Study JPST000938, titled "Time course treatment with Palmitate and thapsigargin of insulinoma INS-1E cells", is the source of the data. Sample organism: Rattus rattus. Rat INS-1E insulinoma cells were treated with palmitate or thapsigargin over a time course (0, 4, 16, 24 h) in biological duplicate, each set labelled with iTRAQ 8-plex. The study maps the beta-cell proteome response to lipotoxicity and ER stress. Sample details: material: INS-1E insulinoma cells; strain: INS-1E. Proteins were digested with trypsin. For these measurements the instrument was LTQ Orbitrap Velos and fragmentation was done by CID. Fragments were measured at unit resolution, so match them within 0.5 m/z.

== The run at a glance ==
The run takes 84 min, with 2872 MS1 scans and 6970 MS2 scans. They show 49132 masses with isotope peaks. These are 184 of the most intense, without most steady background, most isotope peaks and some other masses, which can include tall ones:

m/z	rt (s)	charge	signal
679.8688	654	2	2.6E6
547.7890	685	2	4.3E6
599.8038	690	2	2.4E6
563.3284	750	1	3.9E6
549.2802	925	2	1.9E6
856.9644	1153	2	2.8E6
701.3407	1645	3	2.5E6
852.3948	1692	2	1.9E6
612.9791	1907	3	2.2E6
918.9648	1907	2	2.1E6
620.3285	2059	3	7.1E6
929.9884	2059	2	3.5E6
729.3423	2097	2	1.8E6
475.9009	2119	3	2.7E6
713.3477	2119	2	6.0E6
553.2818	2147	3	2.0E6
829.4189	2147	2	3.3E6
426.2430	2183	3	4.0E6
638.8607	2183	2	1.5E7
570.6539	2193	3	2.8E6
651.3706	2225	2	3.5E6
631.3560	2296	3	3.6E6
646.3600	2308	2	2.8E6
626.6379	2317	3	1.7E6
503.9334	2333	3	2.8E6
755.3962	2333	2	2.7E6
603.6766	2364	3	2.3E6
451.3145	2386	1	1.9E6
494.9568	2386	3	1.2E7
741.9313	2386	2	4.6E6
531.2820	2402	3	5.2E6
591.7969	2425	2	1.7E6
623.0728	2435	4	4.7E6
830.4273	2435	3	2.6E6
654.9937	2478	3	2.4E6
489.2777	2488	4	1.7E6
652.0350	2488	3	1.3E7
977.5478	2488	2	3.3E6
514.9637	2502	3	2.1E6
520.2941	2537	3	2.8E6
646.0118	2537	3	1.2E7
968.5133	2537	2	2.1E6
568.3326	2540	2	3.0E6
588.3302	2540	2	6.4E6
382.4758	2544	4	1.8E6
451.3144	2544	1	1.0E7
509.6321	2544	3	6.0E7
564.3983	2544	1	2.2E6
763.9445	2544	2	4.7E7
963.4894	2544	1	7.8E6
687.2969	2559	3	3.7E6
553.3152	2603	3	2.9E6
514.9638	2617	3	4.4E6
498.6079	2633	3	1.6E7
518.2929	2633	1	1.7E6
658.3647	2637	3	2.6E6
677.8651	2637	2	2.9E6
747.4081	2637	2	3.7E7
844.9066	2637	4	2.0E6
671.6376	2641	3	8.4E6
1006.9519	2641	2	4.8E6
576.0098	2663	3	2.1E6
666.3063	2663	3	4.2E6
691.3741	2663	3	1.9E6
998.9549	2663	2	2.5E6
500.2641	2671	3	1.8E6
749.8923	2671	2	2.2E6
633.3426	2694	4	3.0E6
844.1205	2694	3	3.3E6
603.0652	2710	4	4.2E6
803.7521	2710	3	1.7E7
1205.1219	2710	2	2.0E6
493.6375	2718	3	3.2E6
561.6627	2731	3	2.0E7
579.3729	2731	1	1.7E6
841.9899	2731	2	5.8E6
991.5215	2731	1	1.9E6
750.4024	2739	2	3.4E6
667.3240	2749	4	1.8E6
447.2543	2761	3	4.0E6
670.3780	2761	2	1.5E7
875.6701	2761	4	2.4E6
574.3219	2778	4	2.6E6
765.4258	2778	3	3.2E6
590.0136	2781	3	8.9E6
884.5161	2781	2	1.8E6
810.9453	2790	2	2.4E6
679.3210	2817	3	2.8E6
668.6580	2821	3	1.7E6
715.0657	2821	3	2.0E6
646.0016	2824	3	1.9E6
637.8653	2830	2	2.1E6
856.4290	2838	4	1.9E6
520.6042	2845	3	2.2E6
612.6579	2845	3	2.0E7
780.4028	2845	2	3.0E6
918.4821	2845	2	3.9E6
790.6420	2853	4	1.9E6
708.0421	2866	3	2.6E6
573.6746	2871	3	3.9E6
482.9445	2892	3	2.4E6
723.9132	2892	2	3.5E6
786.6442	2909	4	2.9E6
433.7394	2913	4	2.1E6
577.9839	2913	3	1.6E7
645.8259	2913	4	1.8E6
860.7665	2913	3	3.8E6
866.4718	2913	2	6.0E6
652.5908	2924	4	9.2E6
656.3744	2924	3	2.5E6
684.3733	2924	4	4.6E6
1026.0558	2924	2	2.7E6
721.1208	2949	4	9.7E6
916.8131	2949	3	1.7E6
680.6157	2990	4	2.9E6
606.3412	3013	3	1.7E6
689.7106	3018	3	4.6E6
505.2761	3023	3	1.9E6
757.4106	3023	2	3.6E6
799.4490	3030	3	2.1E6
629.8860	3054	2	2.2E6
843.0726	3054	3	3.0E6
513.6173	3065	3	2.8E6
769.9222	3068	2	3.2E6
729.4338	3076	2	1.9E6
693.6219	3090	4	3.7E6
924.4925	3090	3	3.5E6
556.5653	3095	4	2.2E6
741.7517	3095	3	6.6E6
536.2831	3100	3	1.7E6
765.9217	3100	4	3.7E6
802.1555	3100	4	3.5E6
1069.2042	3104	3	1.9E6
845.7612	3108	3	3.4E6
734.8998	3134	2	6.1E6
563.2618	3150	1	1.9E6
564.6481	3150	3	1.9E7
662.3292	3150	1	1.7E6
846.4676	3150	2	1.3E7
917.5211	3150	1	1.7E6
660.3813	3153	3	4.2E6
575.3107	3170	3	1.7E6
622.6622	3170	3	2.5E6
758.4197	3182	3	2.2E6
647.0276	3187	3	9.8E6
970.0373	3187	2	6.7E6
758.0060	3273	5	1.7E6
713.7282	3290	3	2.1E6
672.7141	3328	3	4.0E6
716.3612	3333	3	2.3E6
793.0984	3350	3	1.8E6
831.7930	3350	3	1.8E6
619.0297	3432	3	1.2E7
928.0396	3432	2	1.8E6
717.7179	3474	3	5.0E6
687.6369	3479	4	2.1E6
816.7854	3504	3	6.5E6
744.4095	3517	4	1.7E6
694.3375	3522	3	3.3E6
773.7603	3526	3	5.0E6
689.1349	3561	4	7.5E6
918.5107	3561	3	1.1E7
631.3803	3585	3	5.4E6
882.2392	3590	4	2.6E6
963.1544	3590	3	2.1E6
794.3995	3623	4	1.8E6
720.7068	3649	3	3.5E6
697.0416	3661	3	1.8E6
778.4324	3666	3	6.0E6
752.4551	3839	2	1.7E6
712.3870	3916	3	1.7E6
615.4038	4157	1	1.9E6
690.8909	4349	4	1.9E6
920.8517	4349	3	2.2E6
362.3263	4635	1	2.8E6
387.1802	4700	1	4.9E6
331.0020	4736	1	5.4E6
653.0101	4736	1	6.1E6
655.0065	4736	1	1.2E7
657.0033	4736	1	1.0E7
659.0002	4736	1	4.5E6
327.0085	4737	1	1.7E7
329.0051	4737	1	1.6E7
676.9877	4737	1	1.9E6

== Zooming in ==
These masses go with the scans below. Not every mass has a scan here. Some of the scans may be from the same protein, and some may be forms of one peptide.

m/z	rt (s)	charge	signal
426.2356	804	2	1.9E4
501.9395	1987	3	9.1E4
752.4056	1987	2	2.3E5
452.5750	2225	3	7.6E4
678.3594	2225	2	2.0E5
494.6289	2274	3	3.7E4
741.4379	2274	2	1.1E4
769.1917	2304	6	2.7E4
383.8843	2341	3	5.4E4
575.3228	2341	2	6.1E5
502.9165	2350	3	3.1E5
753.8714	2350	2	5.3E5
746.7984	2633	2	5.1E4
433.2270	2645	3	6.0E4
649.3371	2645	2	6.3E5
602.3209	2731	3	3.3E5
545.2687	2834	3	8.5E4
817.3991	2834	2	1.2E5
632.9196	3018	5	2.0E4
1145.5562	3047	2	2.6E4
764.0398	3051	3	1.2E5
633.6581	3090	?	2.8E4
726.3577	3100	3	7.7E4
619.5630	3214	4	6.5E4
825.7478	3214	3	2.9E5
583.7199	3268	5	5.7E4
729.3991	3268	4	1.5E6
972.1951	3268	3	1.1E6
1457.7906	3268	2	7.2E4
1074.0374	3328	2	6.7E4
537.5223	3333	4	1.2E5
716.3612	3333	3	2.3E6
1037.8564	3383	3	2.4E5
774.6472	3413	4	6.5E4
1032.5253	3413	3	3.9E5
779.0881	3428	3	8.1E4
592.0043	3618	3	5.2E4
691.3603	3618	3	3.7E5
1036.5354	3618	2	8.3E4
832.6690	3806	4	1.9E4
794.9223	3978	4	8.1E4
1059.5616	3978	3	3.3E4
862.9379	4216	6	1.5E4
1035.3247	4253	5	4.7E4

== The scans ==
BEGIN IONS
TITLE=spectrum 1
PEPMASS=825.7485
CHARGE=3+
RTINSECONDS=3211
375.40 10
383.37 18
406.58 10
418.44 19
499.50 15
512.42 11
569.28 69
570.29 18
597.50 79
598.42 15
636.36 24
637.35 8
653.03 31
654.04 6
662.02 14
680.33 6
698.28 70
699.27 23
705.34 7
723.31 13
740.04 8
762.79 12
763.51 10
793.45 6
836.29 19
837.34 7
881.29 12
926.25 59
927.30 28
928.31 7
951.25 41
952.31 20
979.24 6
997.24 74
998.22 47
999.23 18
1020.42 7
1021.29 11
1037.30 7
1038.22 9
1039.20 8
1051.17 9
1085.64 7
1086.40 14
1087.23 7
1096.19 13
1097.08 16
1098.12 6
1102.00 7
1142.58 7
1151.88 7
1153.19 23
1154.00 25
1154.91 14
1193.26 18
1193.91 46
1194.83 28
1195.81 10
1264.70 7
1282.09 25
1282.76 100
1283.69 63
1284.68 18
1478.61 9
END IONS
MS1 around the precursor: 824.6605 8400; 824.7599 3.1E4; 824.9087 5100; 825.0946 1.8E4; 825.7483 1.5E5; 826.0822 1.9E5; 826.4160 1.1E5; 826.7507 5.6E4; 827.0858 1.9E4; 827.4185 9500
Rank 1: [iTRAQ8plex]-LW[Dioxidation]SLDSDEPVADIEGHTVR
Confidence: 90%
Explained peaks: b8 1282.76 | y11(2+) 597.50 | y9 997.24 | y6 698.28 | y5 569.28 | b8 iso1 1283.69 | y8 926.25 | y9 iso1 998.22 | b5 951.25 | y8 iso1 927.30 | b2 636.36 | y6 iso1 699.27 | b5 iso1 952.31 | b4 836.29 | y5 iso1 570.29 | y9(2+) 499.50 | y12(2+) 662.02 | b3 723.31 | y14(2+) 762.79 | y4 512.42 | y3 375.40 | b16(2+) 1051.17 | b10 1478.61 | b2 iso1 637.35 | b10(2+) 740.04 | b4 iso1 837.34 | b3-H2O 705.34 | b8-H2O 1264.70 | b17(2+) 1102.00 | y7-H2O 793.45 | y6-H2O 680.33

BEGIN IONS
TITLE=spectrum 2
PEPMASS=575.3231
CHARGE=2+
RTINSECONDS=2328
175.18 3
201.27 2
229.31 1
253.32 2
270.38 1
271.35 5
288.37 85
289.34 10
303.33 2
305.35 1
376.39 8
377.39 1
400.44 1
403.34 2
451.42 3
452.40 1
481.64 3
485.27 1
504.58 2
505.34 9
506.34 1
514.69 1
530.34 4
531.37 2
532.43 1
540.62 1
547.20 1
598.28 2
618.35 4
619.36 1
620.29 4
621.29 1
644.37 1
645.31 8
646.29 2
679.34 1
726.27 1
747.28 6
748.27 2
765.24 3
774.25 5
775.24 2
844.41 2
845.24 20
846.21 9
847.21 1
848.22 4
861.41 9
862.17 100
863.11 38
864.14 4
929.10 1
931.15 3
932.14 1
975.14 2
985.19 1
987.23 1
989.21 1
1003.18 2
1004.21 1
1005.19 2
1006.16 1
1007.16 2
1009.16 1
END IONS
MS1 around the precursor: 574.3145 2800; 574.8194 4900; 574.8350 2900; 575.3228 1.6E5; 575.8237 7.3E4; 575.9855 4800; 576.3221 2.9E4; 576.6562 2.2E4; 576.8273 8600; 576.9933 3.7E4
Rank 1: [iTRAQ8plex]-AELEDLR
Confidence: 98%
Explained peaks: b5 862.17 | y2 288.37 | b5 iso1 863.11 | b2 505.34 | y5 645.31 | b1 376.39 | b4 747.28 | y6 774.25 | b3 618.35 | y1 175.18 | b5-H2O 844.41 | y3 403.34 | y5 iso1 646.29 | y6 iso1 775.24 | b4 iso1 748.27 | b2 iso1 506.34 | b3 iso1 619.36 | b1 iso1 377.39

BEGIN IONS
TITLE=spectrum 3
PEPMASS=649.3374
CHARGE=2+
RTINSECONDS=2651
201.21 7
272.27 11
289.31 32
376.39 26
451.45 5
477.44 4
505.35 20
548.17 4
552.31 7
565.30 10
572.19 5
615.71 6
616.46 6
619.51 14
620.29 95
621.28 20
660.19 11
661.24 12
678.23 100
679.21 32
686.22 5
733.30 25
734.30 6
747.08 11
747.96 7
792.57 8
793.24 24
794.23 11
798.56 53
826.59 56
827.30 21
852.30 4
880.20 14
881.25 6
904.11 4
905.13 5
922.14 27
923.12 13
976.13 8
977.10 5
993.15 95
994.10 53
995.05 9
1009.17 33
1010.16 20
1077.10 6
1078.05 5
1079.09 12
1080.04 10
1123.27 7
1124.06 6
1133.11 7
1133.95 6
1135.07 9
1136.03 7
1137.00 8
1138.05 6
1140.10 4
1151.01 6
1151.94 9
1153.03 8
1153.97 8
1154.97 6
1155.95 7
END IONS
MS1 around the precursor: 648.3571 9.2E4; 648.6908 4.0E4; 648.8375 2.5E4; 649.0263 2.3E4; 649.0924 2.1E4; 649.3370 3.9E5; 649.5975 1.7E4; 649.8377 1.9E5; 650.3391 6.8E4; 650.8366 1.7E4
Rank 1: [iTRAQ8plex]-AEDLFENR
Confidence: 99%
Explained peaks: y5 678.23 | b3 620.29 | b6 1009.17 | y5 iso1 679.21 | y2 289.31 | y7 922.14 | b1 376.39 | b4 733.30 | y6 793.24 | b3 iso1 621.28 | b2 505.35 | b6 iso1 1010.16 | b5 880.20 | y7 iso1 923.12 | y5-NH3 661.24 | y5-H2O 660.19 | y6 iso1 794.23 | y4 565.30 | b7 1123.27 | b4 iso1 734.30 | b5 iso1 881.25 | a5 852.30 | y4-NH3 548.17

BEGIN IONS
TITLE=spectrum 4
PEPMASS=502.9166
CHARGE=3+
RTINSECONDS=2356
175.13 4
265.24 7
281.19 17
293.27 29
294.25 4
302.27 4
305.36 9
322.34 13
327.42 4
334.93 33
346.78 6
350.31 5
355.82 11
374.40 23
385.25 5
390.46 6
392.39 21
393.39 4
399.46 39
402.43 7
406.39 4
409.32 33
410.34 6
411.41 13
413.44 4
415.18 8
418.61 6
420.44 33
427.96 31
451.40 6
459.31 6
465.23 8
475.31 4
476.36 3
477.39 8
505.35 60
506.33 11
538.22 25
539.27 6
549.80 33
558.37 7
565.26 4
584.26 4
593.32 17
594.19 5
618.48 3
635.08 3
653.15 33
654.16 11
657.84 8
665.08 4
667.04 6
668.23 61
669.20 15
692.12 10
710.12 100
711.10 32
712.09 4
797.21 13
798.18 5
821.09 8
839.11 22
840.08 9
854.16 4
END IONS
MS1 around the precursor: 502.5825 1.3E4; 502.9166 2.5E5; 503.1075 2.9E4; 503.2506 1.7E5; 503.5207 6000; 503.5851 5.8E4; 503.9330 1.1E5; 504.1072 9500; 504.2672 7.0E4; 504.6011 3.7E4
Rank 1: [iTRAQ8plex]-SIYEGDESFR
Confidence: 99%
Explained peaks: y6 710.12 | b3 668.23 | b2 505.35 | y5 653.15 | y3 409.32 | b7(2+) 549.80 | y7(2+) 420.44 | y6 iso1 711.10 | b5(2+) 427.96 | y4 538.22 | y7 839.11 | b8(2+) 593.32 | b3 iso1 669.20 | b4 797.21 | y2 322.34 | b2 iso1 506.33 | y6(2+) 355.82 | y5 iso1 654.16 | y7 iso1 840.08 | b9-H2O(2+) 657.84 | y9(2+) 558.37 | y3 iso1 410.34 | y4 iso1 539.27 | b4 iso1 798.18 | y1 175.13

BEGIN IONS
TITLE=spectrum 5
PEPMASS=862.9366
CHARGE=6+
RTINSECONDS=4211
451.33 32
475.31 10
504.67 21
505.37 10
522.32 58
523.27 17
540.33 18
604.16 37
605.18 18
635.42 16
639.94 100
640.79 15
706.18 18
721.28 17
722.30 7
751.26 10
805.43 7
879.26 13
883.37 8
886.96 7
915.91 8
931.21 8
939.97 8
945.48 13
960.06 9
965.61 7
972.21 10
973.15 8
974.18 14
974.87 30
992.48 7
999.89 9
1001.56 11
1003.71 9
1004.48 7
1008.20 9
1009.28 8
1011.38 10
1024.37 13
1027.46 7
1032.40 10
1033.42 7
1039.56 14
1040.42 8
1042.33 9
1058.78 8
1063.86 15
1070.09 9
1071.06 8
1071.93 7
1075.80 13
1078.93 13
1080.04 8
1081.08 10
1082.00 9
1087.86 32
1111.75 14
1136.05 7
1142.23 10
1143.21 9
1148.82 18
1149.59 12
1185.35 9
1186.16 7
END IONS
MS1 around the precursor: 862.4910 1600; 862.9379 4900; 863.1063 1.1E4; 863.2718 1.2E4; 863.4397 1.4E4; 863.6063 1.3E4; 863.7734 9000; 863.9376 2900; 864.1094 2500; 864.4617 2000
Rank 1: [iTRAQ8plex]-AVEFQEAQAYADDNSLLFM[Oxidation]ETSAK[iTRAQ8plex]TAMNVNEIFM[Dioxidation]AIAK[iTRAQ8plex]
Confidence: 15%
Not ruled out: [iTRAQ8plex]-AVEFQEAQAYADDNSLLFMETSAK[iTRAQ8plex]TAM[Dioxidation]NVNEIFM[Oxidation]AIAK[iTRAQ8plex] 10%; [iTRAQ8plex]-AVEFQEAQAYADDNSLLFM[Oxidation]ETSAK[iTRAQ8plex]TAM[Dioxidation]NVNEIFMAIAK[iTRAQ8plex] 10%
Explained peaks for the leading candidate: b9(2+) 639.94 | y2 522.32 | b3 604.16 | y1 451.33 | y4 706.18 | b3 iso1 605.18 | y2 iso1 523.27 | y3 635.42 | b5 879.26 | b2 475.31 | b4 751.26

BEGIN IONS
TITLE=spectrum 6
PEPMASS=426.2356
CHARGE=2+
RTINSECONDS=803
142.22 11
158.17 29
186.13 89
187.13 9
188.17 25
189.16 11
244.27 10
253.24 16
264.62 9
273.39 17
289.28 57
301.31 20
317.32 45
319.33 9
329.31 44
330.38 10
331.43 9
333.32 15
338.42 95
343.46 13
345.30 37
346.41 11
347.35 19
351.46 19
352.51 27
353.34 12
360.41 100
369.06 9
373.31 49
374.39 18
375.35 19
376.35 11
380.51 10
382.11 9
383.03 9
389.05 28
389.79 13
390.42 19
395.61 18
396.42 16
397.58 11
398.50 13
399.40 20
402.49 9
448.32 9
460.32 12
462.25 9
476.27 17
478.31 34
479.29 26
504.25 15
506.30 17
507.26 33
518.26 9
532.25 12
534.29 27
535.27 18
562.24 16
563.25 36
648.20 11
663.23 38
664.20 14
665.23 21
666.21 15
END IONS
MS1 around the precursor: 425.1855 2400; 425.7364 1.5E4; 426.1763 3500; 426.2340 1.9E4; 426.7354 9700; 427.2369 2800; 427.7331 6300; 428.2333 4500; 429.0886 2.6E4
Rank 1: unknown

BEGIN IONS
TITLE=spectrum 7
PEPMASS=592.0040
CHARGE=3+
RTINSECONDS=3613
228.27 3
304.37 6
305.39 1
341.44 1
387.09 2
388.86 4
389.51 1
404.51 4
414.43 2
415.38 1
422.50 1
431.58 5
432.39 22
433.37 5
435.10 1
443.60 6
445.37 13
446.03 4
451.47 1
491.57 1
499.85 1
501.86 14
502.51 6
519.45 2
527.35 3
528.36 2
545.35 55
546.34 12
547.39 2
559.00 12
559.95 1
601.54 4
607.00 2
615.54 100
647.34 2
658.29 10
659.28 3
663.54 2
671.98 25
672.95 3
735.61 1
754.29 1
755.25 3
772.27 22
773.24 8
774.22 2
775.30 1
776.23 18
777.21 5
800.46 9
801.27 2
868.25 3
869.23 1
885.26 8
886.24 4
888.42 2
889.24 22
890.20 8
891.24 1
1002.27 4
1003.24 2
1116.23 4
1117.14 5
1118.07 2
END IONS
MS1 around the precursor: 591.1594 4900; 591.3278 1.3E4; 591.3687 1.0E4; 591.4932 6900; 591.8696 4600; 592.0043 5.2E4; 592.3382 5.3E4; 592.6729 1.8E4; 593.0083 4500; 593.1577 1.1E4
Rank 1: [iTRAQ8plex]-VDQEIINIIQER
Confidence: 99%
Explained peaks: b8(2+) 615.54 | y4 545.35 | b9(2+) 671.98 | y3 432.39 | b5 889.24 | y6 772.27 | b4 776.23 | b6(2+) 501.86 | b5(2+) 445.37 | b7(2+) 559.00 | y4 iso1 546.34 | y5 658.29 | b11(2+) 800.46 | b5 iso1 890.20 | y7 885.26 | y6 iso1 773.24 | b4 iso1 777.21 | y3 iso1 433.37 | y7 iso1 886.24 | b6 1002.27 | y5 iso1 659.28 | y6-NH3 755.25 | b3 647.34 | b6 iso1 1003.24

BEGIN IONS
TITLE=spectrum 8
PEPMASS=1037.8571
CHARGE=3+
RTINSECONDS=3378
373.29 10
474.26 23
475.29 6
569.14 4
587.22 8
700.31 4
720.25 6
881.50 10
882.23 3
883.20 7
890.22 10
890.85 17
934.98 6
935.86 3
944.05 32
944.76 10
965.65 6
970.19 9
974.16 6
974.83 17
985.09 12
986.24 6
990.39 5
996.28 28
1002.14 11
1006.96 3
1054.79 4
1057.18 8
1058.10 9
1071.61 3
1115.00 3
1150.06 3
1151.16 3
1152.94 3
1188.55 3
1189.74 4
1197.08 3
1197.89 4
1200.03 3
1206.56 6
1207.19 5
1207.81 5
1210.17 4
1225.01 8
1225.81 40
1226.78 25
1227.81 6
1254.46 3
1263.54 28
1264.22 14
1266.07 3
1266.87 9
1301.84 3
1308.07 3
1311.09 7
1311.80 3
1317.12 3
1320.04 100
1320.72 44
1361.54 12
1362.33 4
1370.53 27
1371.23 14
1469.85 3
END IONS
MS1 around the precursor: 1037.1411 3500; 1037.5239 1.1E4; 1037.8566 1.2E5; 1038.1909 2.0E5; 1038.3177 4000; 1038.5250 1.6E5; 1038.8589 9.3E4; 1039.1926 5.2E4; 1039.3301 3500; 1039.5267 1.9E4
Rank 1: [iTRAQ8plex]-SSLQYSSPAP[Oxidation]GGC[Carbamidomethyl]GDQTLGDLLLTPTR
Confidence: 35%
Explained peaks: b23(2+) 1320.04 | b10-H2O 1320.72 | b9 1225.81 | y18(2+) 944.05 | b22(2+) 1263.54 | b24(2+) 1370.53 | b9 iso1 1226.78 | y4 474.26 | b24-H2O(2+) or b24-NH3(2+) 1361.54 | y3 373.29 | b6 or y19-H2O(2+) 970.19 | y5 587.22 | y4 iso1 475.29 | b21(2+) 1206.56 | b4 720.25 | y6 700.31 | y5-H2O 569.14 | y25(2+) 1317.12 | y21(2+) 1071.61 | b20(2+) 1150.06 | y22(2+) 1115.00

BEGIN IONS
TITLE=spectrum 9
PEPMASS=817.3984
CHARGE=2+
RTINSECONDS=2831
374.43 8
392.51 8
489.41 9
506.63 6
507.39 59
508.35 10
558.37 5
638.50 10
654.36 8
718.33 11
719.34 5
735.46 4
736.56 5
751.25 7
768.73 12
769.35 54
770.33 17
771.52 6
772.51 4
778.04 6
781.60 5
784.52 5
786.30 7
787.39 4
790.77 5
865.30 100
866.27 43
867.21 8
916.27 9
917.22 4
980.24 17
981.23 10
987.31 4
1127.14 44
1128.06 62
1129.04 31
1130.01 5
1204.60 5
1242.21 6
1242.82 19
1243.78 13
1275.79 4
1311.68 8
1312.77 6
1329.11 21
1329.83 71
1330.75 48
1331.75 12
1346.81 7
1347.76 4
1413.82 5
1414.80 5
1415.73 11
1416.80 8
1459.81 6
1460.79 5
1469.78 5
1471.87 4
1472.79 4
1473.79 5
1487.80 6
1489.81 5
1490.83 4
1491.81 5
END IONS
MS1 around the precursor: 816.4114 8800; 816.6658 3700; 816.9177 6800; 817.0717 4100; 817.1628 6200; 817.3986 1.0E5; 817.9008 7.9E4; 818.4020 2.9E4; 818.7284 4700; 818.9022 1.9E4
Rank 1: [iTRAQ8plex]-SDFDFC[Carbamidomethyl]QAAIR
Confidence: 99%
Explained peaks: y7 865.30 | b2 507.39 | b4 769.35 | y9 1127.14 | y7 iso1 866.27 | y10 1242.82 | y8 980.24 | b4 iso1 770.33 | y10 iso1 1243.78 | y6 718.33 | y8 iso1 981.23 | b2 iso1 508.35 | b5 916.27 | b2-H2O 489.41 | b3 654.36 | b1 392.51 | b4-H2O 751.25 | b10 1459.81 | b10 iso1 1460.79 | b7 1204.60 | y6 iso1 719.34 | y5 558.37 | b5 iso1 917.22

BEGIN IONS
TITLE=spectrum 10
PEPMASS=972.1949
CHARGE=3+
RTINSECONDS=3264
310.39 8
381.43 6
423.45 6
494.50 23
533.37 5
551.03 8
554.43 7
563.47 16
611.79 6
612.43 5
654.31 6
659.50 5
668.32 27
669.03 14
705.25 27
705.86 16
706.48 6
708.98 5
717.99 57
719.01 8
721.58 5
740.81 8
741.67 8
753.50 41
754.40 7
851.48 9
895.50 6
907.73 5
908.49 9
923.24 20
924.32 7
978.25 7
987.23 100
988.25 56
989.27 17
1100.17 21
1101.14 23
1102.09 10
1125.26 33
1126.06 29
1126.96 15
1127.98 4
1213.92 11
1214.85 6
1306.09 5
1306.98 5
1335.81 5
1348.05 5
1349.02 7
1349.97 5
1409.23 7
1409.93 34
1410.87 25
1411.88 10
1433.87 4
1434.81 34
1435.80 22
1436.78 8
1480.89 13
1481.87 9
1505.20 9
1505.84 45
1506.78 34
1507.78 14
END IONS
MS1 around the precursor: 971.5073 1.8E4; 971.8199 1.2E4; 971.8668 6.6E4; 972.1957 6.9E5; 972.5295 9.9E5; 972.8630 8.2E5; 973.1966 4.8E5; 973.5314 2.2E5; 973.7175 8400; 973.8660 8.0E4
Rank 1: [iTRAQ8plex]-EVTDTQM[Oxidation]PLVAPVILPEM[Oxidation]YK[iTRAQ8plex]
Confidence: 99%
Explained peaks: y5 987.23 | b10(2+) 717.99 | y5 iso1 988.25 | b11 1505.84 | b11(2+) 753.50 | y9 1409.93 | b11 iso1 1506.78 | b10 1434.81 | y9 iso1 1410.87 | y5(2+) 494.50 | b10 iso1 1435.80 | b7(2+) 563.47 | y10 1480.89 | y7 1213.92 | y10 iso1 1481.87 | b14(2+) 908.49 | b13(2+) 851.48 | y10(2+) 740.81 | y6(2+) 551.03 | y3(2+) 381.43 | y7 iso1 1214.85 | y13(2+) 895.50 | b2 533.37 | b9 1335.81 | b10-H2O(2+) 708.98

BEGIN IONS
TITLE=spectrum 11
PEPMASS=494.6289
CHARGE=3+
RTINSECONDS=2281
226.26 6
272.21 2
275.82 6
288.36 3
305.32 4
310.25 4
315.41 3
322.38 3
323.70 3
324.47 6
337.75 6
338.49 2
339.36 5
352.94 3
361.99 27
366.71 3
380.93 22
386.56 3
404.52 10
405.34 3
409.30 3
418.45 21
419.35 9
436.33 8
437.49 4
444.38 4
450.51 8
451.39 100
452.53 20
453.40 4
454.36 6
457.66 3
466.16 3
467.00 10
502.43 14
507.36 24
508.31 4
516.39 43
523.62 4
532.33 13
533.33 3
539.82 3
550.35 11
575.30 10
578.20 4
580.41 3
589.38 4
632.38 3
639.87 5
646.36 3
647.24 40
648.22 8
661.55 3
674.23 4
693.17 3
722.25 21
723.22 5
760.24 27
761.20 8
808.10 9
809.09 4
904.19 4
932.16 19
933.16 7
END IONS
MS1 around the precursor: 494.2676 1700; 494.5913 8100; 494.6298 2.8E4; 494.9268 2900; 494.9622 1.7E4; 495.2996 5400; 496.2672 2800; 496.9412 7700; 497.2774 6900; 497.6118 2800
Rank 1: [iTRAQ8plex]-NLDIN[Deamidated]GVK[iTRAQ8plex]
Confidence: 95%
Explained peaks: y1 451.39 | b7(2+) 516.39 | b3 647.24 | y4(2+) 361.99 | b4 760.24 | b7-H2O(2+) 507.36 | b4(2+) 380.93 | y5(2+) 418.45 | y4 722.25 | y1 iso1 452.53 | y2 550.35 | b6(2+) or y6-H2O(2+) 467.00 | b3 iso1 648.22 | b4 iso1 761.20 | y4 iso1 723.22

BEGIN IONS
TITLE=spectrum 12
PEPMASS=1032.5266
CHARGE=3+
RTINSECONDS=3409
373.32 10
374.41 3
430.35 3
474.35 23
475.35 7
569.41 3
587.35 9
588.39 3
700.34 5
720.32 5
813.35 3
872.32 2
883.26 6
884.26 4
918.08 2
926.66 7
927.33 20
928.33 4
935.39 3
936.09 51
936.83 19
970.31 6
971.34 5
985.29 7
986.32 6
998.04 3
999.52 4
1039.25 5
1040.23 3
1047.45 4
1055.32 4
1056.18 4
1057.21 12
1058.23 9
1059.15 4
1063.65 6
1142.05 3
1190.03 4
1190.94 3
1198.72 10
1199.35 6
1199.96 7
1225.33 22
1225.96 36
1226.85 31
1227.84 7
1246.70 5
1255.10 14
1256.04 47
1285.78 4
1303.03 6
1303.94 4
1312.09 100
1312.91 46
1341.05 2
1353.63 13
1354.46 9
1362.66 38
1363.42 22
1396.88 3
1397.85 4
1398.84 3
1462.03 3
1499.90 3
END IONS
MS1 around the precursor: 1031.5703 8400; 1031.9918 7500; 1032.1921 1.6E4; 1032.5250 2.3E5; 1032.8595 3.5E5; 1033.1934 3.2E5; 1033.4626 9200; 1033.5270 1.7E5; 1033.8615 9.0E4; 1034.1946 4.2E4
Rank 1: [iTRAQ8plex]-SSLQYSSPAPGGC[Carbamidomethyl]GDQTLGDLLLTPTR
Confidence: 99%
Explained peaks: b23(2+) 1312.09 | y18(2+) 936.09 | b24(2+) or b11-NH3 1362.66 | b9 1225.96 | b9 iso1 1226.85 | y4 474.35 | y18-H2O(2+) or y18-NH3(2+) 927.33 | b22(2+) 1255.10 | b24-H2O(2+) or b24-NH3(2+) 1353.63 | y3 373.32 | b21(2+) 1198.72 | y5 587.35 | y4 iso1 475.35 | y21(2+) 1063.65 | y6 700.34 | b4 720.32 | b18(2+) 1056.18 | b17(2+) 999.52 | y5-H2O 569.41 | y5 iso1 588.39 | b20(2+) 1142.05 | y3 iso1 374.41 | y14 1499.90

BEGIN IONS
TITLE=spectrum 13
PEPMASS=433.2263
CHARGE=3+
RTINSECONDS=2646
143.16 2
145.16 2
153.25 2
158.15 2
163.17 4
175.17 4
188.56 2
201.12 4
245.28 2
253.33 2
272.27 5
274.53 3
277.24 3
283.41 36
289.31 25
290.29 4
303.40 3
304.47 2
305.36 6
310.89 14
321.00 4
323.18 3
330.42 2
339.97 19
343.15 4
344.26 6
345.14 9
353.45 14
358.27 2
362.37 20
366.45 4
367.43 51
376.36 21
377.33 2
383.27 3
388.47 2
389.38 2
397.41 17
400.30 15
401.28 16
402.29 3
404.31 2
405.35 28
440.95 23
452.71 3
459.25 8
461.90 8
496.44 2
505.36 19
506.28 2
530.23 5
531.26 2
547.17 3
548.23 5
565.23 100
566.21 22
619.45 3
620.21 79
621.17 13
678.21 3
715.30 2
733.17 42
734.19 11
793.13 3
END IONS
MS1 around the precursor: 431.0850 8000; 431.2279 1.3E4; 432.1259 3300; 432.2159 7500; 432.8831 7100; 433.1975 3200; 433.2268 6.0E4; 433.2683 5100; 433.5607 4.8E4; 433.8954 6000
Same neutral mass as scan 3, at another charge and at about the same time. Shared peaks include that scan's b1, b3, b4, y2 and y4.
Rank 1: [iTRAQ8plex]-AEDLFENR
Confidence: 99%
Explained peaks: y4 565.23 | b3 620.21 | b4(2+) 367.43 | b4 733.17 | y4(2+) 283.41 | y2 289.31 | b5(2+) 440.95 | y4 iso1 566.21 | b1 376.36 | y5(2+) 339.97 | b2 or b6(2+) 505.36 | y6(2+) 397.41 | y3-NH3 401.28 | y3-H2O 400.30 | b3(2+) 310.89 | b3 iso1 621.17 | b4 iso1 734.19 | y7(2+) 461.90 | y1 175.17 | y3-NH3 iso1 402.29 | b1 iso1 377.33

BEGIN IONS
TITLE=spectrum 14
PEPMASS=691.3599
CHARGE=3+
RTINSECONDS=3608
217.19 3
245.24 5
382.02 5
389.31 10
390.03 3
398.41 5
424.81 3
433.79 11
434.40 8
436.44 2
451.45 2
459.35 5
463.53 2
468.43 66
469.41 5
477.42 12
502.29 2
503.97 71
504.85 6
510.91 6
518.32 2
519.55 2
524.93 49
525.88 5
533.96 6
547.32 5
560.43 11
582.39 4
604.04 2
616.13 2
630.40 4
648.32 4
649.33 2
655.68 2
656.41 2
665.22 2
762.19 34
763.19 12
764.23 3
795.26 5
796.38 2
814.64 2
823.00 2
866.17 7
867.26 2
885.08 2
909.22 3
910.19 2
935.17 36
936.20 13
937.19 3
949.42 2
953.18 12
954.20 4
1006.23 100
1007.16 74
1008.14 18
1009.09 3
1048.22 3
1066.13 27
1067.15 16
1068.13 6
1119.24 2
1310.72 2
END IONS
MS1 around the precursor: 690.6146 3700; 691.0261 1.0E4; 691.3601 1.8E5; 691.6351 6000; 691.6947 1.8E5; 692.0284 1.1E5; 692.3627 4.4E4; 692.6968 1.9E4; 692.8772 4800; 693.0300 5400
Rank 1: [iTRAQ8plex]-ELTM[Oxidation]ASLPFPFDVER
Confidence: 99%
Explained peaks: y8 1006.23 | y8 iso1 1007.16 | y8(2+) 503.97 | b7-H2O(2+) 524.93 | b6-H2O 935.17 | y6 762.19 | b7 1066.13 | b7 iso1 1067.15 | b6-H2O iso1 936.20 | b6(2+) 477.42 | b6 953.18 | b1 or b5(2+) 433.79 | y9(2+) 560.43 | b5 866.17 | b4 795.26 | b6 iso1 954.20 | b3 648.32 | y7 909.22 | b7-H2O 1048.22 | b5 iso1 867.26 | b9(2+) 655.68 | b4 iso1 796.38 | y7 iso1 910.19 | y9 1119.24 | b3 iso1 649.33

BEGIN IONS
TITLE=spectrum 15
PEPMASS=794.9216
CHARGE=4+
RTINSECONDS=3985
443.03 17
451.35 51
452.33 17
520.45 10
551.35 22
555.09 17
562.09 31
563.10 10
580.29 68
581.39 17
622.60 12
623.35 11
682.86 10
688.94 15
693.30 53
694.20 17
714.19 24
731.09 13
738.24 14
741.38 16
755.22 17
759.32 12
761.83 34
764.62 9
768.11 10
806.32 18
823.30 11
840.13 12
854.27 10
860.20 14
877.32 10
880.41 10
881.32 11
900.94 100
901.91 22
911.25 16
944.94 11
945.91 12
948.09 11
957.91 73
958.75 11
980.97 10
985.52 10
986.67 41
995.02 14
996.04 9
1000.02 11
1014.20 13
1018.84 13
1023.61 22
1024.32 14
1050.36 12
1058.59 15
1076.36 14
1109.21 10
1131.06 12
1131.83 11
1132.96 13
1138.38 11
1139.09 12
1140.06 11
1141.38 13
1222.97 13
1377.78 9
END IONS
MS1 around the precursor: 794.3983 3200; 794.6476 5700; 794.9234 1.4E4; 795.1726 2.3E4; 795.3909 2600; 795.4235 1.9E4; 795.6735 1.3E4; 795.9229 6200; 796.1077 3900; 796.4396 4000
Rank 1: [iTRAQ8plex]-M[Oxidation]VYSTC[Carbamidomethyl]SLNPVEDEAVIAALLEK[iTRAQ8plex]
Confidence: 99%
Explained peaks: y14(2+) 900.94 | y15(2+) 957.91 | y2 580.29 | y3 693.30 | y1 451.35 | b3 714.19 | b2 551.35 | y4 806.32 | y2 iso1 581.39 | y3 iso1 694.20 | b16(2+) or y17(2+) 1058.59 | y11(2+) 738.24 | y18(2+) 1138.38 | b15-H2O(2+) 1000.02 | y5 877.32

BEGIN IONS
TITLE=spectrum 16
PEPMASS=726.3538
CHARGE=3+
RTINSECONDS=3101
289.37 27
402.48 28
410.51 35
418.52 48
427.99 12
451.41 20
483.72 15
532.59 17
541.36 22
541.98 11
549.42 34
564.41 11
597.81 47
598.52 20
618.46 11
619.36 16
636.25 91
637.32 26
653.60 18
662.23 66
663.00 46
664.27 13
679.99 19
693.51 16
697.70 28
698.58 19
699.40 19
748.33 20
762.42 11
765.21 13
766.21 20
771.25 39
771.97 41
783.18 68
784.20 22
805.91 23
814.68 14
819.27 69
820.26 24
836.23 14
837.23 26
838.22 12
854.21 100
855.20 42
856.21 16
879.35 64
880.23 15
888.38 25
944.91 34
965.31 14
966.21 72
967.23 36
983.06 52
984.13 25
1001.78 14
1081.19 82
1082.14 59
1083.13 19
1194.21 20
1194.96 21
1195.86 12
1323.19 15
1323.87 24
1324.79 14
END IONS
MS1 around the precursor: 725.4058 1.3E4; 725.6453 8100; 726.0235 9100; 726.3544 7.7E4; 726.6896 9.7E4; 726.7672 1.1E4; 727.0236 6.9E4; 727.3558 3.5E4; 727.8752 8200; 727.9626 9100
Rank 1: [iTRAQ8plex]-LSENAFDLEAM[Oxidation]SM[Oxidation]LNR
Confidence: 99%
Explained peaks: y7 854.21 | y5 636.25 | b7 1081.19 | b6 966.21 | b5 819.27 | y6 783.18 | b9(2+) 662.23 | b13-H2O(2+) 879.35 | b7 iso1 1082.14 | y8 983.06 | b8(2+) 597.81 | y7 iso1 855.20 | b11(2+) 771.25 | b6 iso1 967.23 | y4 549.42 | b14(2+) 944.91 | b10(2+) 697.70 | y7-NH3 or y14(2+) 837.23 | y5 iso1 637.32 | y8 iso1 984.13 | b13(2+) 888.38 | b5 iso1 820.26 | b12-H2O(2+) 805.91 | y6 iso1 784.20 | y6-NH3 766.21 | b4 748.33 | y11(2+) 679.99 | y7-H2O 836.23 | b12(2+) 814.68 | b15(2+) 1001.78 | y6-H2O 765.21 | b11-H2O(2+) 762.42

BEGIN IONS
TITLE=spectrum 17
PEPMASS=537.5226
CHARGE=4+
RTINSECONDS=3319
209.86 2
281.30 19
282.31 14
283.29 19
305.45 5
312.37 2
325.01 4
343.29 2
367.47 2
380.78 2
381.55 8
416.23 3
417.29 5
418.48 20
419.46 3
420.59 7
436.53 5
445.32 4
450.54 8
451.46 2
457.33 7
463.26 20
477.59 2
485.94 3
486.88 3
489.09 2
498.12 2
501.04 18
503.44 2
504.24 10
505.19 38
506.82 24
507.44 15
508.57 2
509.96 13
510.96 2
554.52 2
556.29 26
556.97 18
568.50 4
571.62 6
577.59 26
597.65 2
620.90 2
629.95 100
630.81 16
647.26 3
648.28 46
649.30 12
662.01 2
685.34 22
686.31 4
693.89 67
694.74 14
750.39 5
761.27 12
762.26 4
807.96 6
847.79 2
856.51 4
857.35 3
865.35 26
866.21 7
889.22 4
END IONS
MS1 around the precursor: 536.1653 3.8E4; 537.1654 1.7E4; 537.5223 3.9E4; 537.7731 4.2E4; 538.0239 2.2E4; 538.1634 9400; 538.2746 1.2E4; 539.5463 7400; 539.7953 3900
Rank 1: [iTRAQ8plex]-IDDLQM[Oxidation]VLNQTEDHR
Confidence: 99%
Explained peaks: y10(2+) 629.95 | y11(2+) 693.89 | b3 648.28 | a2 505.19 | y4 or y9(2+) 556.29 | y14(3+) 577.59 | y14(2+) 865.35 | y8(2+) 506.82 | y11(3+) 463.26 | b1 418.48 | b4 761.27 | b3 iso1 649.30 | y13(2+) 807.96 | y12(2+) 750.39 | b7(2+) 568.50 | b4 iso1 762.26 | b1 iso1 419.46

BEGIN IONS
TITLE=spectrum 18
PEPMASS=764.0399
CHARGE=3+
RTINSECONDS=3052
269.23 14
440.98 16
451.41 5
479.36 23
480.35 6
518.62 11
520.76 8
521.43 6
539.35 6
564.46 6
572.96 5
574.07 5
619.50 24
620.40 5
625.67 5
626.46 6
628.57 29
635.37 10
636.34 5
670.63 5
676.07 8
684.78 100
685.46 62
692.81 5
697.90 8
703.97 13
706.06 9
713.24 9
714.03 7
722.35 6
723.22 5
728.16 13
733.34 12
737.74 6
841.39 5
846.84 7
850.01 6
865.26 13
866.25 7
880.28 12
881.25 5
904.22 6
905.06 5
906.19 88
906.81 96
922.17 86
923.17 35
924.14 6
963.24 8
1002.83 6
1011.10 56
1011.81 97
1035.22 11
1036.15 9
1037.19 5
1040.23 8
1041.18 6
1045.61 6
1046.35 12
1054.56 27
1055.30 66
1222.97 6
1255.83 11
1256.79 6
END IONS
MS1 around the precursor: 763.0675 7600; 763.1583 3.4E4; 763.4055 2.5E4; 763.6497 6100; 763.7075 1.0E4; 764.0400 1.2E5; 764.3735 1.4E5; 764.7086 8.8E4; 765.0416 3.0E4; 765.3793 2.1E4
Rank 1: [iTRAQ8plex]-SLNNFC[Carbamidomethyl]SQIGDDRPISY
Confidence: 99%
Explained peaks: b9(2+) 684.78 | b15(2+) 1011.81 | b13(2+) 906.81 | y8 922.17 | b16(2+) 1055.30 | y8 iso1 923.17 | b8(2+) 628.57 | b3 or b8-H2O(2+) 619.50 | y4 479.36 | b5(2+) 440.98 | y2 269.23 | y7 865.26 | b16-H2O(2+) or b16-NH3(2+) 1046.35 | b4 733.34 | b5 880.28 | b8 1255.83 | y9(2+) 518.62 | y5 635.37 | y12(2+) 706.06 | b10(2+) 713.24 | b6(2+) 520.76 | b9-H2O(2+) 676.07 | y7 iso1 866.25 | y4 iso1 480.35 | b8 iso1 1256.79 | y5 iso1 636.34 | b5 iso1 881.25

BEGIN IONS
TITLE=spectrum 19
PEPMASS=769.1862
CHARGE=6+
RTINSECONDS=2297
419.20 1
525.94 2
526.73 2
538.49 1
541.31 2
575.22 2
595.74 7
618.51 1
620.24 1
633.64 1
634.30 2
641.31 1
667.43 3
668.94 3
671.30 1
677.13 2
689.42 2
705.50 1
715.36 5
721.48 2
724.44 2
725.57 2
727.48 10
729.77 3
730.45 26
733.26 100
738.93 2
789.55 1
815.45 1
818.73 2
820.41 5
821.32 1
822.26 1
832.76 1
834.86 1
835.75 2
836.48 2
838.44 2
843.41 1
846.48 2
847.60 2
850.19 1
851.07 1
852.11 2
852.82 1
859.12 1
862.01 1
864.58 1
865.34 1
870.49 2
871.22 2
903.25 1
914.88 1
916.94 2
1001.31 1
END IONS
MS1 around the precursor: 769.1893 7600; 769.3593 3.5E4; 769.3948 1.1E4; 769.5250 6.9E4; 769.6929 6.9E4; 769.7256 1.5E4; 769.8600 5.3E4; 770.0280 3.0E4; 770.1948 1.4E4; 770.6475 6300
Rank 1: [iTRAQ8plex]-DVVDHMTIHM[Oxidation]DDSDSITVSEQSEPSAEC[Carbamidomethyl]WQNMYK[iTRAQ8plex] isolated at M+1
Confidence: 25%
Not ruled out: [iTRAQ8plex]-DVVDHM[Oxidation]TIHMDDSDSITVSEQSEPSAEC[Carbamidomethyl]WQNMYK[iTRAQ8plex] isolated at M+1 10%
Explained peaks for the leading candidate: b4 733.26 | y3-H2O 727.48 | b4-H2O 715.36 | y7(2+) 667.43

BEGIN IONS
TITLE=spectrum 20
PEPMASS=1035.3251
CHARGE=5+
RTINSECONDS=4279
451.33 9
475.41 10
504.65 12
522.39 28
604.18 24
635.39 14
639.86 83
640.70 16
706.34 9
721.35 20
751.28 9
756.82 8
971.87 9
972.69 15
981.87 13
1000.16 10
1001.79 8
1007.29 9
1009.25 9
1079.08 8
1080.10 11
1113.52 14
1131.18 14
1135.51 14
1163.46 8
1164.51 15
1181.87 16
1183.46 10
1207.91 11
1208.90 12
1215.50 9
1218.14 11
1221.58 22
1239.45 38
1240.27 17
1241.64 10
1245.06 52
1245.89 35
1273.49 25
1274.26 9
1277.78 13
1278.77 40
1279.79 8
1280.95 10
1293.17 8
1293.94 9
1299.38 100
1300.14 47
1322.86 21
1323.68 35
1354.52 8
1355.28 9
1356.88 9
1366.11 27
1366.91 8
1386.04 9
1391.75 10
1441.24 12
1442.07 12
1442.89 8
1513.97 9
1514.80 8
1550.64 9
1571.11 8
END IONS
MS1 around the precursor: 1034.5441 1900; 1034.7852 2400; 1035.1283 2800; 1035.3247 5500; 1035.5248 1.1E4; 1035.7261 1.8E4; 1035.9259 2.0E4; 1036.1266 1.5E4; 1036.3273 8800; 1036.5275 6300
Rank 1: [iTRAQ8plex]-AVEFQEAQAYADDNSLLFM[Dioxidation]ETSAK[iTRAQ8plex]TAMNVNEIFM[Oxidation]AIAK[iTRAQ8plex]
Confidence: 25%
Not ruled out: [iTRAQ8plex]-AVEFQEAQAYADDNSLLFMETSAK[iTRAQ8plex]TAM[Dioxidation]NVNEIFM[Oxidation]AIAK[iTRAQ8plex] 10%
Explained peaks for the leading candidate: y29(3+) 1299.38 | b9(2+) 639.86 | y28(3+) 1245.06 | b9 1278.77 | y2 522.39 | b3 604.18 | y30(3+) 1322.86 | y7 1113.52 | y3 635.39 | b2 475.41 | b4 751.28 | y1 451.33 | y9 1356.88 | y4 706.34 | b9 iso1 1279.79 | y21(3+) 1001.79

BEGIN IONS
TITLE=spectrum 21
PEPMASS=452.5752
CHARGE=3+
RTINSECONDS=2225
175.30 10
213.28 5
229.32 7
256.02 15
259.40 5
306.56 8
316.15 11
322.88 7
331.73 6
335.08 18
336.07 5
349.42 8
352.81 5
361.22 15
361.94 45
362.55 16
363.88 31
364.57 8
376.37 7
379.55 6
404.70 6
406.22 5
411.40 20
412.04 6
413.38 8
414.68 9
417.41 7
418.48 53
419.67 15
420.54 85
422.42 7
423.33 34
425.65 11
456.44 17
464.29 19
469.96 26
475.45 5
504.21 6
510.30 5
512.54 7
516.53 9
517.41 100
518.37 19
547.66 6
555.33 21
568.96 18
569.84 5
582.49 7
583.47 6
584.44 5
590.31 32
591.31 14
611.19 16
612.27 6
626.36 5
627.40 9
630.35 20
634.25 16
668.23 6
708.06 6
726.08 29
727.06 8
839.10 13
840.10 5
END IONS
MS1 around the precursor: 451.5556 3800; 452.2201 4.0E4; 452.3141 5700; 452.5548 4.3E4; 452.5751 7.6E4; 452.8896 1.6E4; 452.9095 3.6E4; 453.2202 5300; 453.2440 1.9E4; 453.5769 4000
Rank 1: [iTRAQ8plex]-LVLDM[Oxidation]DSSR
Confidence: 99%
Explained peaks: b2 517.41 | y7(2+) 420.54 | b1 418.48 | y6(2+) 363.88 | y6 726.08 | y8(2+) 469.96 | b3 630.35 | y4 464.29 | b2 iso1 518.37 | y5 611.19 | b1 iso1 419.67 | y3(2+) or y1 175.30 | y6 iso1 727.06 | y5(2+) 306.56 | y5 iso1 612.27 | b6(2+) 504.21

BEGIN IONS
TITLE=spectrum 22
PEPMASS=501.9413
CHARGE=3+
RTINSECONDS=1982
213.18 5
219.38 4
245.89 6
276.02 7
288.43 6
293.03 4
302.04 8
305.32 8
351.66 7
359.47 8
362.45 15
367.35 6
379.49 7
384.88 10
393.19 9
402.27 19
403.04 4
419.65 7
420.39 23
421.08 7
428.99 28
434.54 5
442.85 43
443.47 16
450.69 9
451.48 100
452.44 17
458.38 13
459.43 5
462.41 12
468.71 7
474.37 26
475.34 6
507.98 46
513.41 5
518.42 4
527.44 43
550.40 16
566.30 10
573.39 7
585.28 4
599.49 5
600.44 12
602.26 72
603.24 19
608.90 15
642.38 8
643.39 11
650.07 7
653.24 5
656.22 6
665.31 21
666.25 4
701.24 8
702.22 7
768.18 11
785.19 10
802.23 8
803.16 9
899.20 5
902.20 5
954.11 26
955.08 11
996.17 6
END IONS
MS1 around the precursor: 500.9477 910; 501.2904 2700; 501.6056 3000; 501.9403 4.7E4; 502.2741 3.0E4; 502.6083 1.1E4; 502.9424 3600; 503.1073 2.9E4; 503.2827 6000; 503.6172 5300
Rank 1: [iTRAQ8plex]-GQPDTVQDALR
Confidence: 99%
Explained peaks: b6(2+) 451.48 | y5 602.26 | y9(2+) 507.98 | b6-H2O(2+) 442.85 | y4 474.37 | b10(2+) 665.31 | y5 iso1 603.24 | b9(2+) 608.90 | b1 362.45 | a2 462.41 | y3 359.47 | y5(2+) 302.04 | b8(2+) 573.39 | y4 iso1 475.34 | y2 288.43

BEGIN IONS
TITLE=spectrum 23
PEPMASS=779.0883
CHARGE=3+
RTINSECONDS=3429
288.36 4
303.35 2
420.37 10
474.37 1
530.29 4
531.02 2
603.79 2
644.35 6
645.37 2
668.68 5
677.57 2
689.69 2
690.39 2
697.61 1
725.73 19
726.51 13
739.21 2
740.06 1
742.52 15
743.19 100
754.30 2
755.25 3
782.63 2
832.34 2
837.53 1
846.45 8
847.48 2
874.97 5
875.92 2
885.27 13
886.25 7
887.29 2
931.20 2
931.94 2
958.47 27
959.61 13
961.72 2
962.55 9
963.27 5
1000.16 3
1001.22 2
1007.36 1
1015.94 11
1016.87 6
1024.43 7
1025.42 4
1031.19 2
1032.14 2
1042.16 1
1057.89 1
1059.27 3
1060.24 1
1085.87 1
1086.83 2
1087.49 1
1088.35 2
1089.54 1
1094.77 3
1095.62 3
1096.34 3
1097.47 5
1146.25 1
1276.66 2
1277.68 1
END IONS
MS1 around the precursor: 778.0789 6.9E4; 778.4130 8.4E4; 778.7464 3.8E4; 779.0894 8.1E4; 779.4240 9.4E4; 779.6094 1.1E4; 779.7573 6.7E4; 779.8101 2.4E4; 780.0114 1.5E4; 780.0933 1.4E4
Rank 1: [iTRAQ8plex]-DLQRLEFEDLQGLGELR
Confidence: 99%
Explained peaks: y16(2+) 958.47 | b9(2+) 725.73 | y8 885.27 | b15-H2O(2+) or b15-NH3(2+) 1015.94 | b1 420.37 | b11(2+) 846.45 | y8 iso1 886.25 | b15(2+) 1024.43 | b12(2+) 874.97 | b8(2+) 668.68 | y2 288.36 | b6(2+) 530.29 | y11 1276.66 | y11 iso1 1277.68

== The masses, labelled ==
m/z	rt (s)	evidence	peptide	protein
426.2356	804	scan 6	unknown	-
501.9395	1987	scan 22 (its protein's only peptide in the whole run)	[iTRAQ8plex]-GQPDTVQDALR	Ptpn23 (rests on one peptide)
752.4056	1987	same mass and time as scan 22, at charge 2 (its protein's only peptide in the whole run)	[iTRAQ8plex]-GQPDTVQDALR	Ptpn23 (rests on one peptide)
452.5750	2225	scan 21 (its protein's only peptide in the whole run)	[iTRAQ8plex]-LVLDM[Oxidation]DSSR	Arhgap44 (rests on one peptide)
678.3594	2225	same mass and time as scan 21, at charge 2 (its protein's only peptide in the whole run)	[iTRAQ8plex]-LVLDM[Oxidation]DSSR	Arhgap44 (rests on one peptide)
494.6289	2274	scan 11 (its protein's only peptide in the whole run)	[iTRAQ8plex]-NLDIN[Deamidated]GVK[iTRAQ8plex]	Sltm (rests on one peptide)
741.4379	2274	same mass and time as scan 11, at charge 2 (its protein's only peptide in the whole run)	[iTRAQ8plex]-NLDIN[Deamidated]GVK[iTRAQ8plex]	Sltm (rests on one peptide)
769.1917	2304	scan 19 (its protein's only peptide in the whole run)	[iTRAQ8plex]-DVVDHMTIHM[Oxidation]DDSDSITVSEQSEPSAEC[Carbamidomethyl]WQNMYK[iTRAQ8plex] isolated at M+1 (only a guess)	Bltp1, if the peptide is right (rests on one peptide)
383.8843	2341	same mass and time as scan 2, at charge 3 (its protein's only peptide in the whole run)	[iTRAQ8plex]-AELEDLR	Rnf20 (rests on one peptide)
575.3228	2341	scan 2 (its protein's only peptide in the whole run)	[iTRAQ8plex]-AELEDLR	Rnf20 (rests on one peptide)
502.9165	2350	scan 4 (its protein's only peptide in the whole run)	[iTRAQ8plex]-SIYEGDESFR	Rwdd4 (rests on one peptide)
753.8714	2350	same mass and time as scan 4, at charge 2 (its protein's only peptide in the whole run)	[iTRAQ8plex]-SIYEGDESFR	Rwdd4 (rests on one peptide)
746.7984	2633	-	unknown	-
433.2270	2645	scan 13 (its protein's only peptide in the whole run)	[iTRAQ8plex]-AEDLFENR	Larp4b (rests on one peptide)
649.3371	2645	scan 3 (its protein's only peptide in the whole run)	[iTRAQ8plex]-AEDLFENR	Larp4b (rests on one peptide)
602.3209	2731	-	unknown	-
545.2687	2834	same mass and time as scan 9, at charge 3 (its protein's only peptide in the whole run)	[iTRAQ8plex]-SDFDFC[Carbamidomethyl]QAAIR	Thnsl1 (rests on one peptide)
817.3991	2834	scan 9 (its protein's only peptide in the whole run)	[iTRAQ8plex]-SDFDFC[Carbamidomethyl]QAAIR	Thnsl1 (rests on one peptide)
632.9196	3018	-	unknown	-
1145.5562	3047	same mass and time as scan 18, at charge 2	[iTRAQ8plex]-SLNNFC[Carbamidomethyl]SQIGDDRPISY	Prpf4
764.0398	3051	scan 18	[iTRAQ8plex]-SLNNFC[Carbamidomethyl]SQIGDDRPISY	Prpf4
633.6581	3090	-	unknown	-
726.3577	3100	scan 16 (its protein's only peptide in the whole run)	[iTRAQ8plex]-LSENAFDLEAM[Oxidation]SM[Oxidation]LNR	Son (rests on one peptide)
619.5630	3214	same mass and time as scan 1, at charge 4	[iTRAQ8plex]-LW[Dioxidation]SLDSDEPVADIEGHTVR	Prpf4
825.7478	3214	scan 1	[iTRAQ8plex]-LW[Dioxidation]SLDSDEPVADIEGHTVR	Prpf4
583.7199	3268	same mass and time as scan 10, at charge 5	[iTRAQ8plex]-EVTDTQM[Oxidation]PLVAPVILPEM[Oxidation]YK[iTRAQ8plex]	Ipo9
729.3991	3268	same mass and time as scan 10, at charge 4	[iTRAQ8plex]-EVTDTQM[Oxidation]PLVAPVILPEM[Oxidation]YK[iTRAQ8plex]	Ipo9
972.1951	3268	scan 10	[iTRAQ8plex]-EVTDTQM[Oxidation]PLVAPVILPEM[Oxidation]YK[iTRAQ8plex]	Ipo9
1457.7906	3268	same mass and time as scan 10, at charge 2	[iTRAQ8plex]-EVTDTQM[Oxidation]PLVAPVILPEM[Oxidation]YK[iTRAQ8plex]	Ipo9
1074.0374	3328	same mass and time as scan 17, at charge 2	[iTRAQ8plex]-IDDLQM[Oxidation]VLNQTEDHR	Atp6v0a1
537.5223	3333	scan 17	[iTRAQ8plex]-IDDLQM[Oxidation]VLNQTEDHR	Atp6v0a1
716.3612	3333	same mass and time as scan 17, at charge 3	[iTRAQ8plex]-IDDLQM[Oxidation]VLNQTEDHR	Atp6v0a1
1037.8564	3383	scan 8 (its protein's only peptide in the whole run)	[iTRAQ8plex]-SSLQYSSPAP[Oxidation]GGC[Carbamidomethyl]GDQTLGDLLLTPTR (only a guess)	Gart, if the peptide is right (rests on one peptide)
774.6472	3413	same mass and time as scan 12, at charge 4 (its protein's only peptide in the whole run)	[iTRAQ8plex]-SSLQYSSPAPGGC[Carbamidomethyl]GDQTLGDLLLTPTR	Gart (rests on one peptide)
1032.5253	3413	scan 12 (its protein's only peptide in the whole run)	[iTRAQ8plex]-SSLQYSSPAPGGC[Carbamidomethyl]GDQTLGDLLLTPTR	Gart (rests on one peptide)
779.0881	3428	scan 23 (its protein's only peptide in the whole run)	[iTRAQ8plex]-DLQRLEFEDLQGLGELR	Ntrk1 (rests on one peptide)
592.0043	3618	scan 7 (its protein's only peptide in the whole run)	[iTRAQ8plex]-VDQEIINIIQER	Ndufb10 (rests on one peptide)
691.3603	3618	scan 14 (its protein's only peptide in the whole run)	[iTRAQ8plex]-ELTM[Oxidation]ASLPFPFDVER	Xrn2 (rests on one peptide)
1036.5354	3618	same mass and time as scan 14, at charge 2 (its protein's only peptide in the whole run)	[iTRAQ8plex]-ELTM[Oxidation]ASLPFPFDVER	Xrn2 (rests on one peptide)
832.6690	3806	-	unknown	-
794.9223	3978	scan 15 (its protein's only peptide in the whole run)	[iTRAQ8plex]-M[Oxidation]VYSTC[Carbamidomethyl]SLNPVEDEAVIAALLEK[iTRAQ8plex]	Nsun2 (rests on one peptide)
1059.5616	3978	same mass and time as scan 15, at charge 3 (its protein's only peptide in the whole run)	[iTRAQ8plex]-M[Oxidation]VYSTC[Carbamidomethyl]SLNPVEDEAVIAALLEK[iTRAQ8plex]	Nsun2 (rests on one peptide)
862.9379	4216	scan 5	[iTRAQ8plex]-AVEFQEAQAYADDNSLLFM[Oxidation]ETSAK[iTRAQ8plex]TAMNVNEIFM[Dioxidation]AIAK[iTRAQ8plex] (only a guess)	Rab5c, if the peptide is right
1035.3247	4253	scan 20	[iTRAQ8plex]-AVEFQEAQAYADDNSLLFM[Dioxidation]ETSAK[iTRAQ8plex]TAMNVNEIFM[Oxidation]AIAK[iTRAQ8plex] (only a guess)	Rab5c, if the peptide is right

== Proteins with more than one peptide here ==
- Scans 1 and 18: 2 peptides of U4/U6 small nuclear ribonucleoprotein Prp4 (Prpf4, D4A7J8, Rattus norvegicus). These scans cover residues 219-235 and 306-324 of its 521 residues.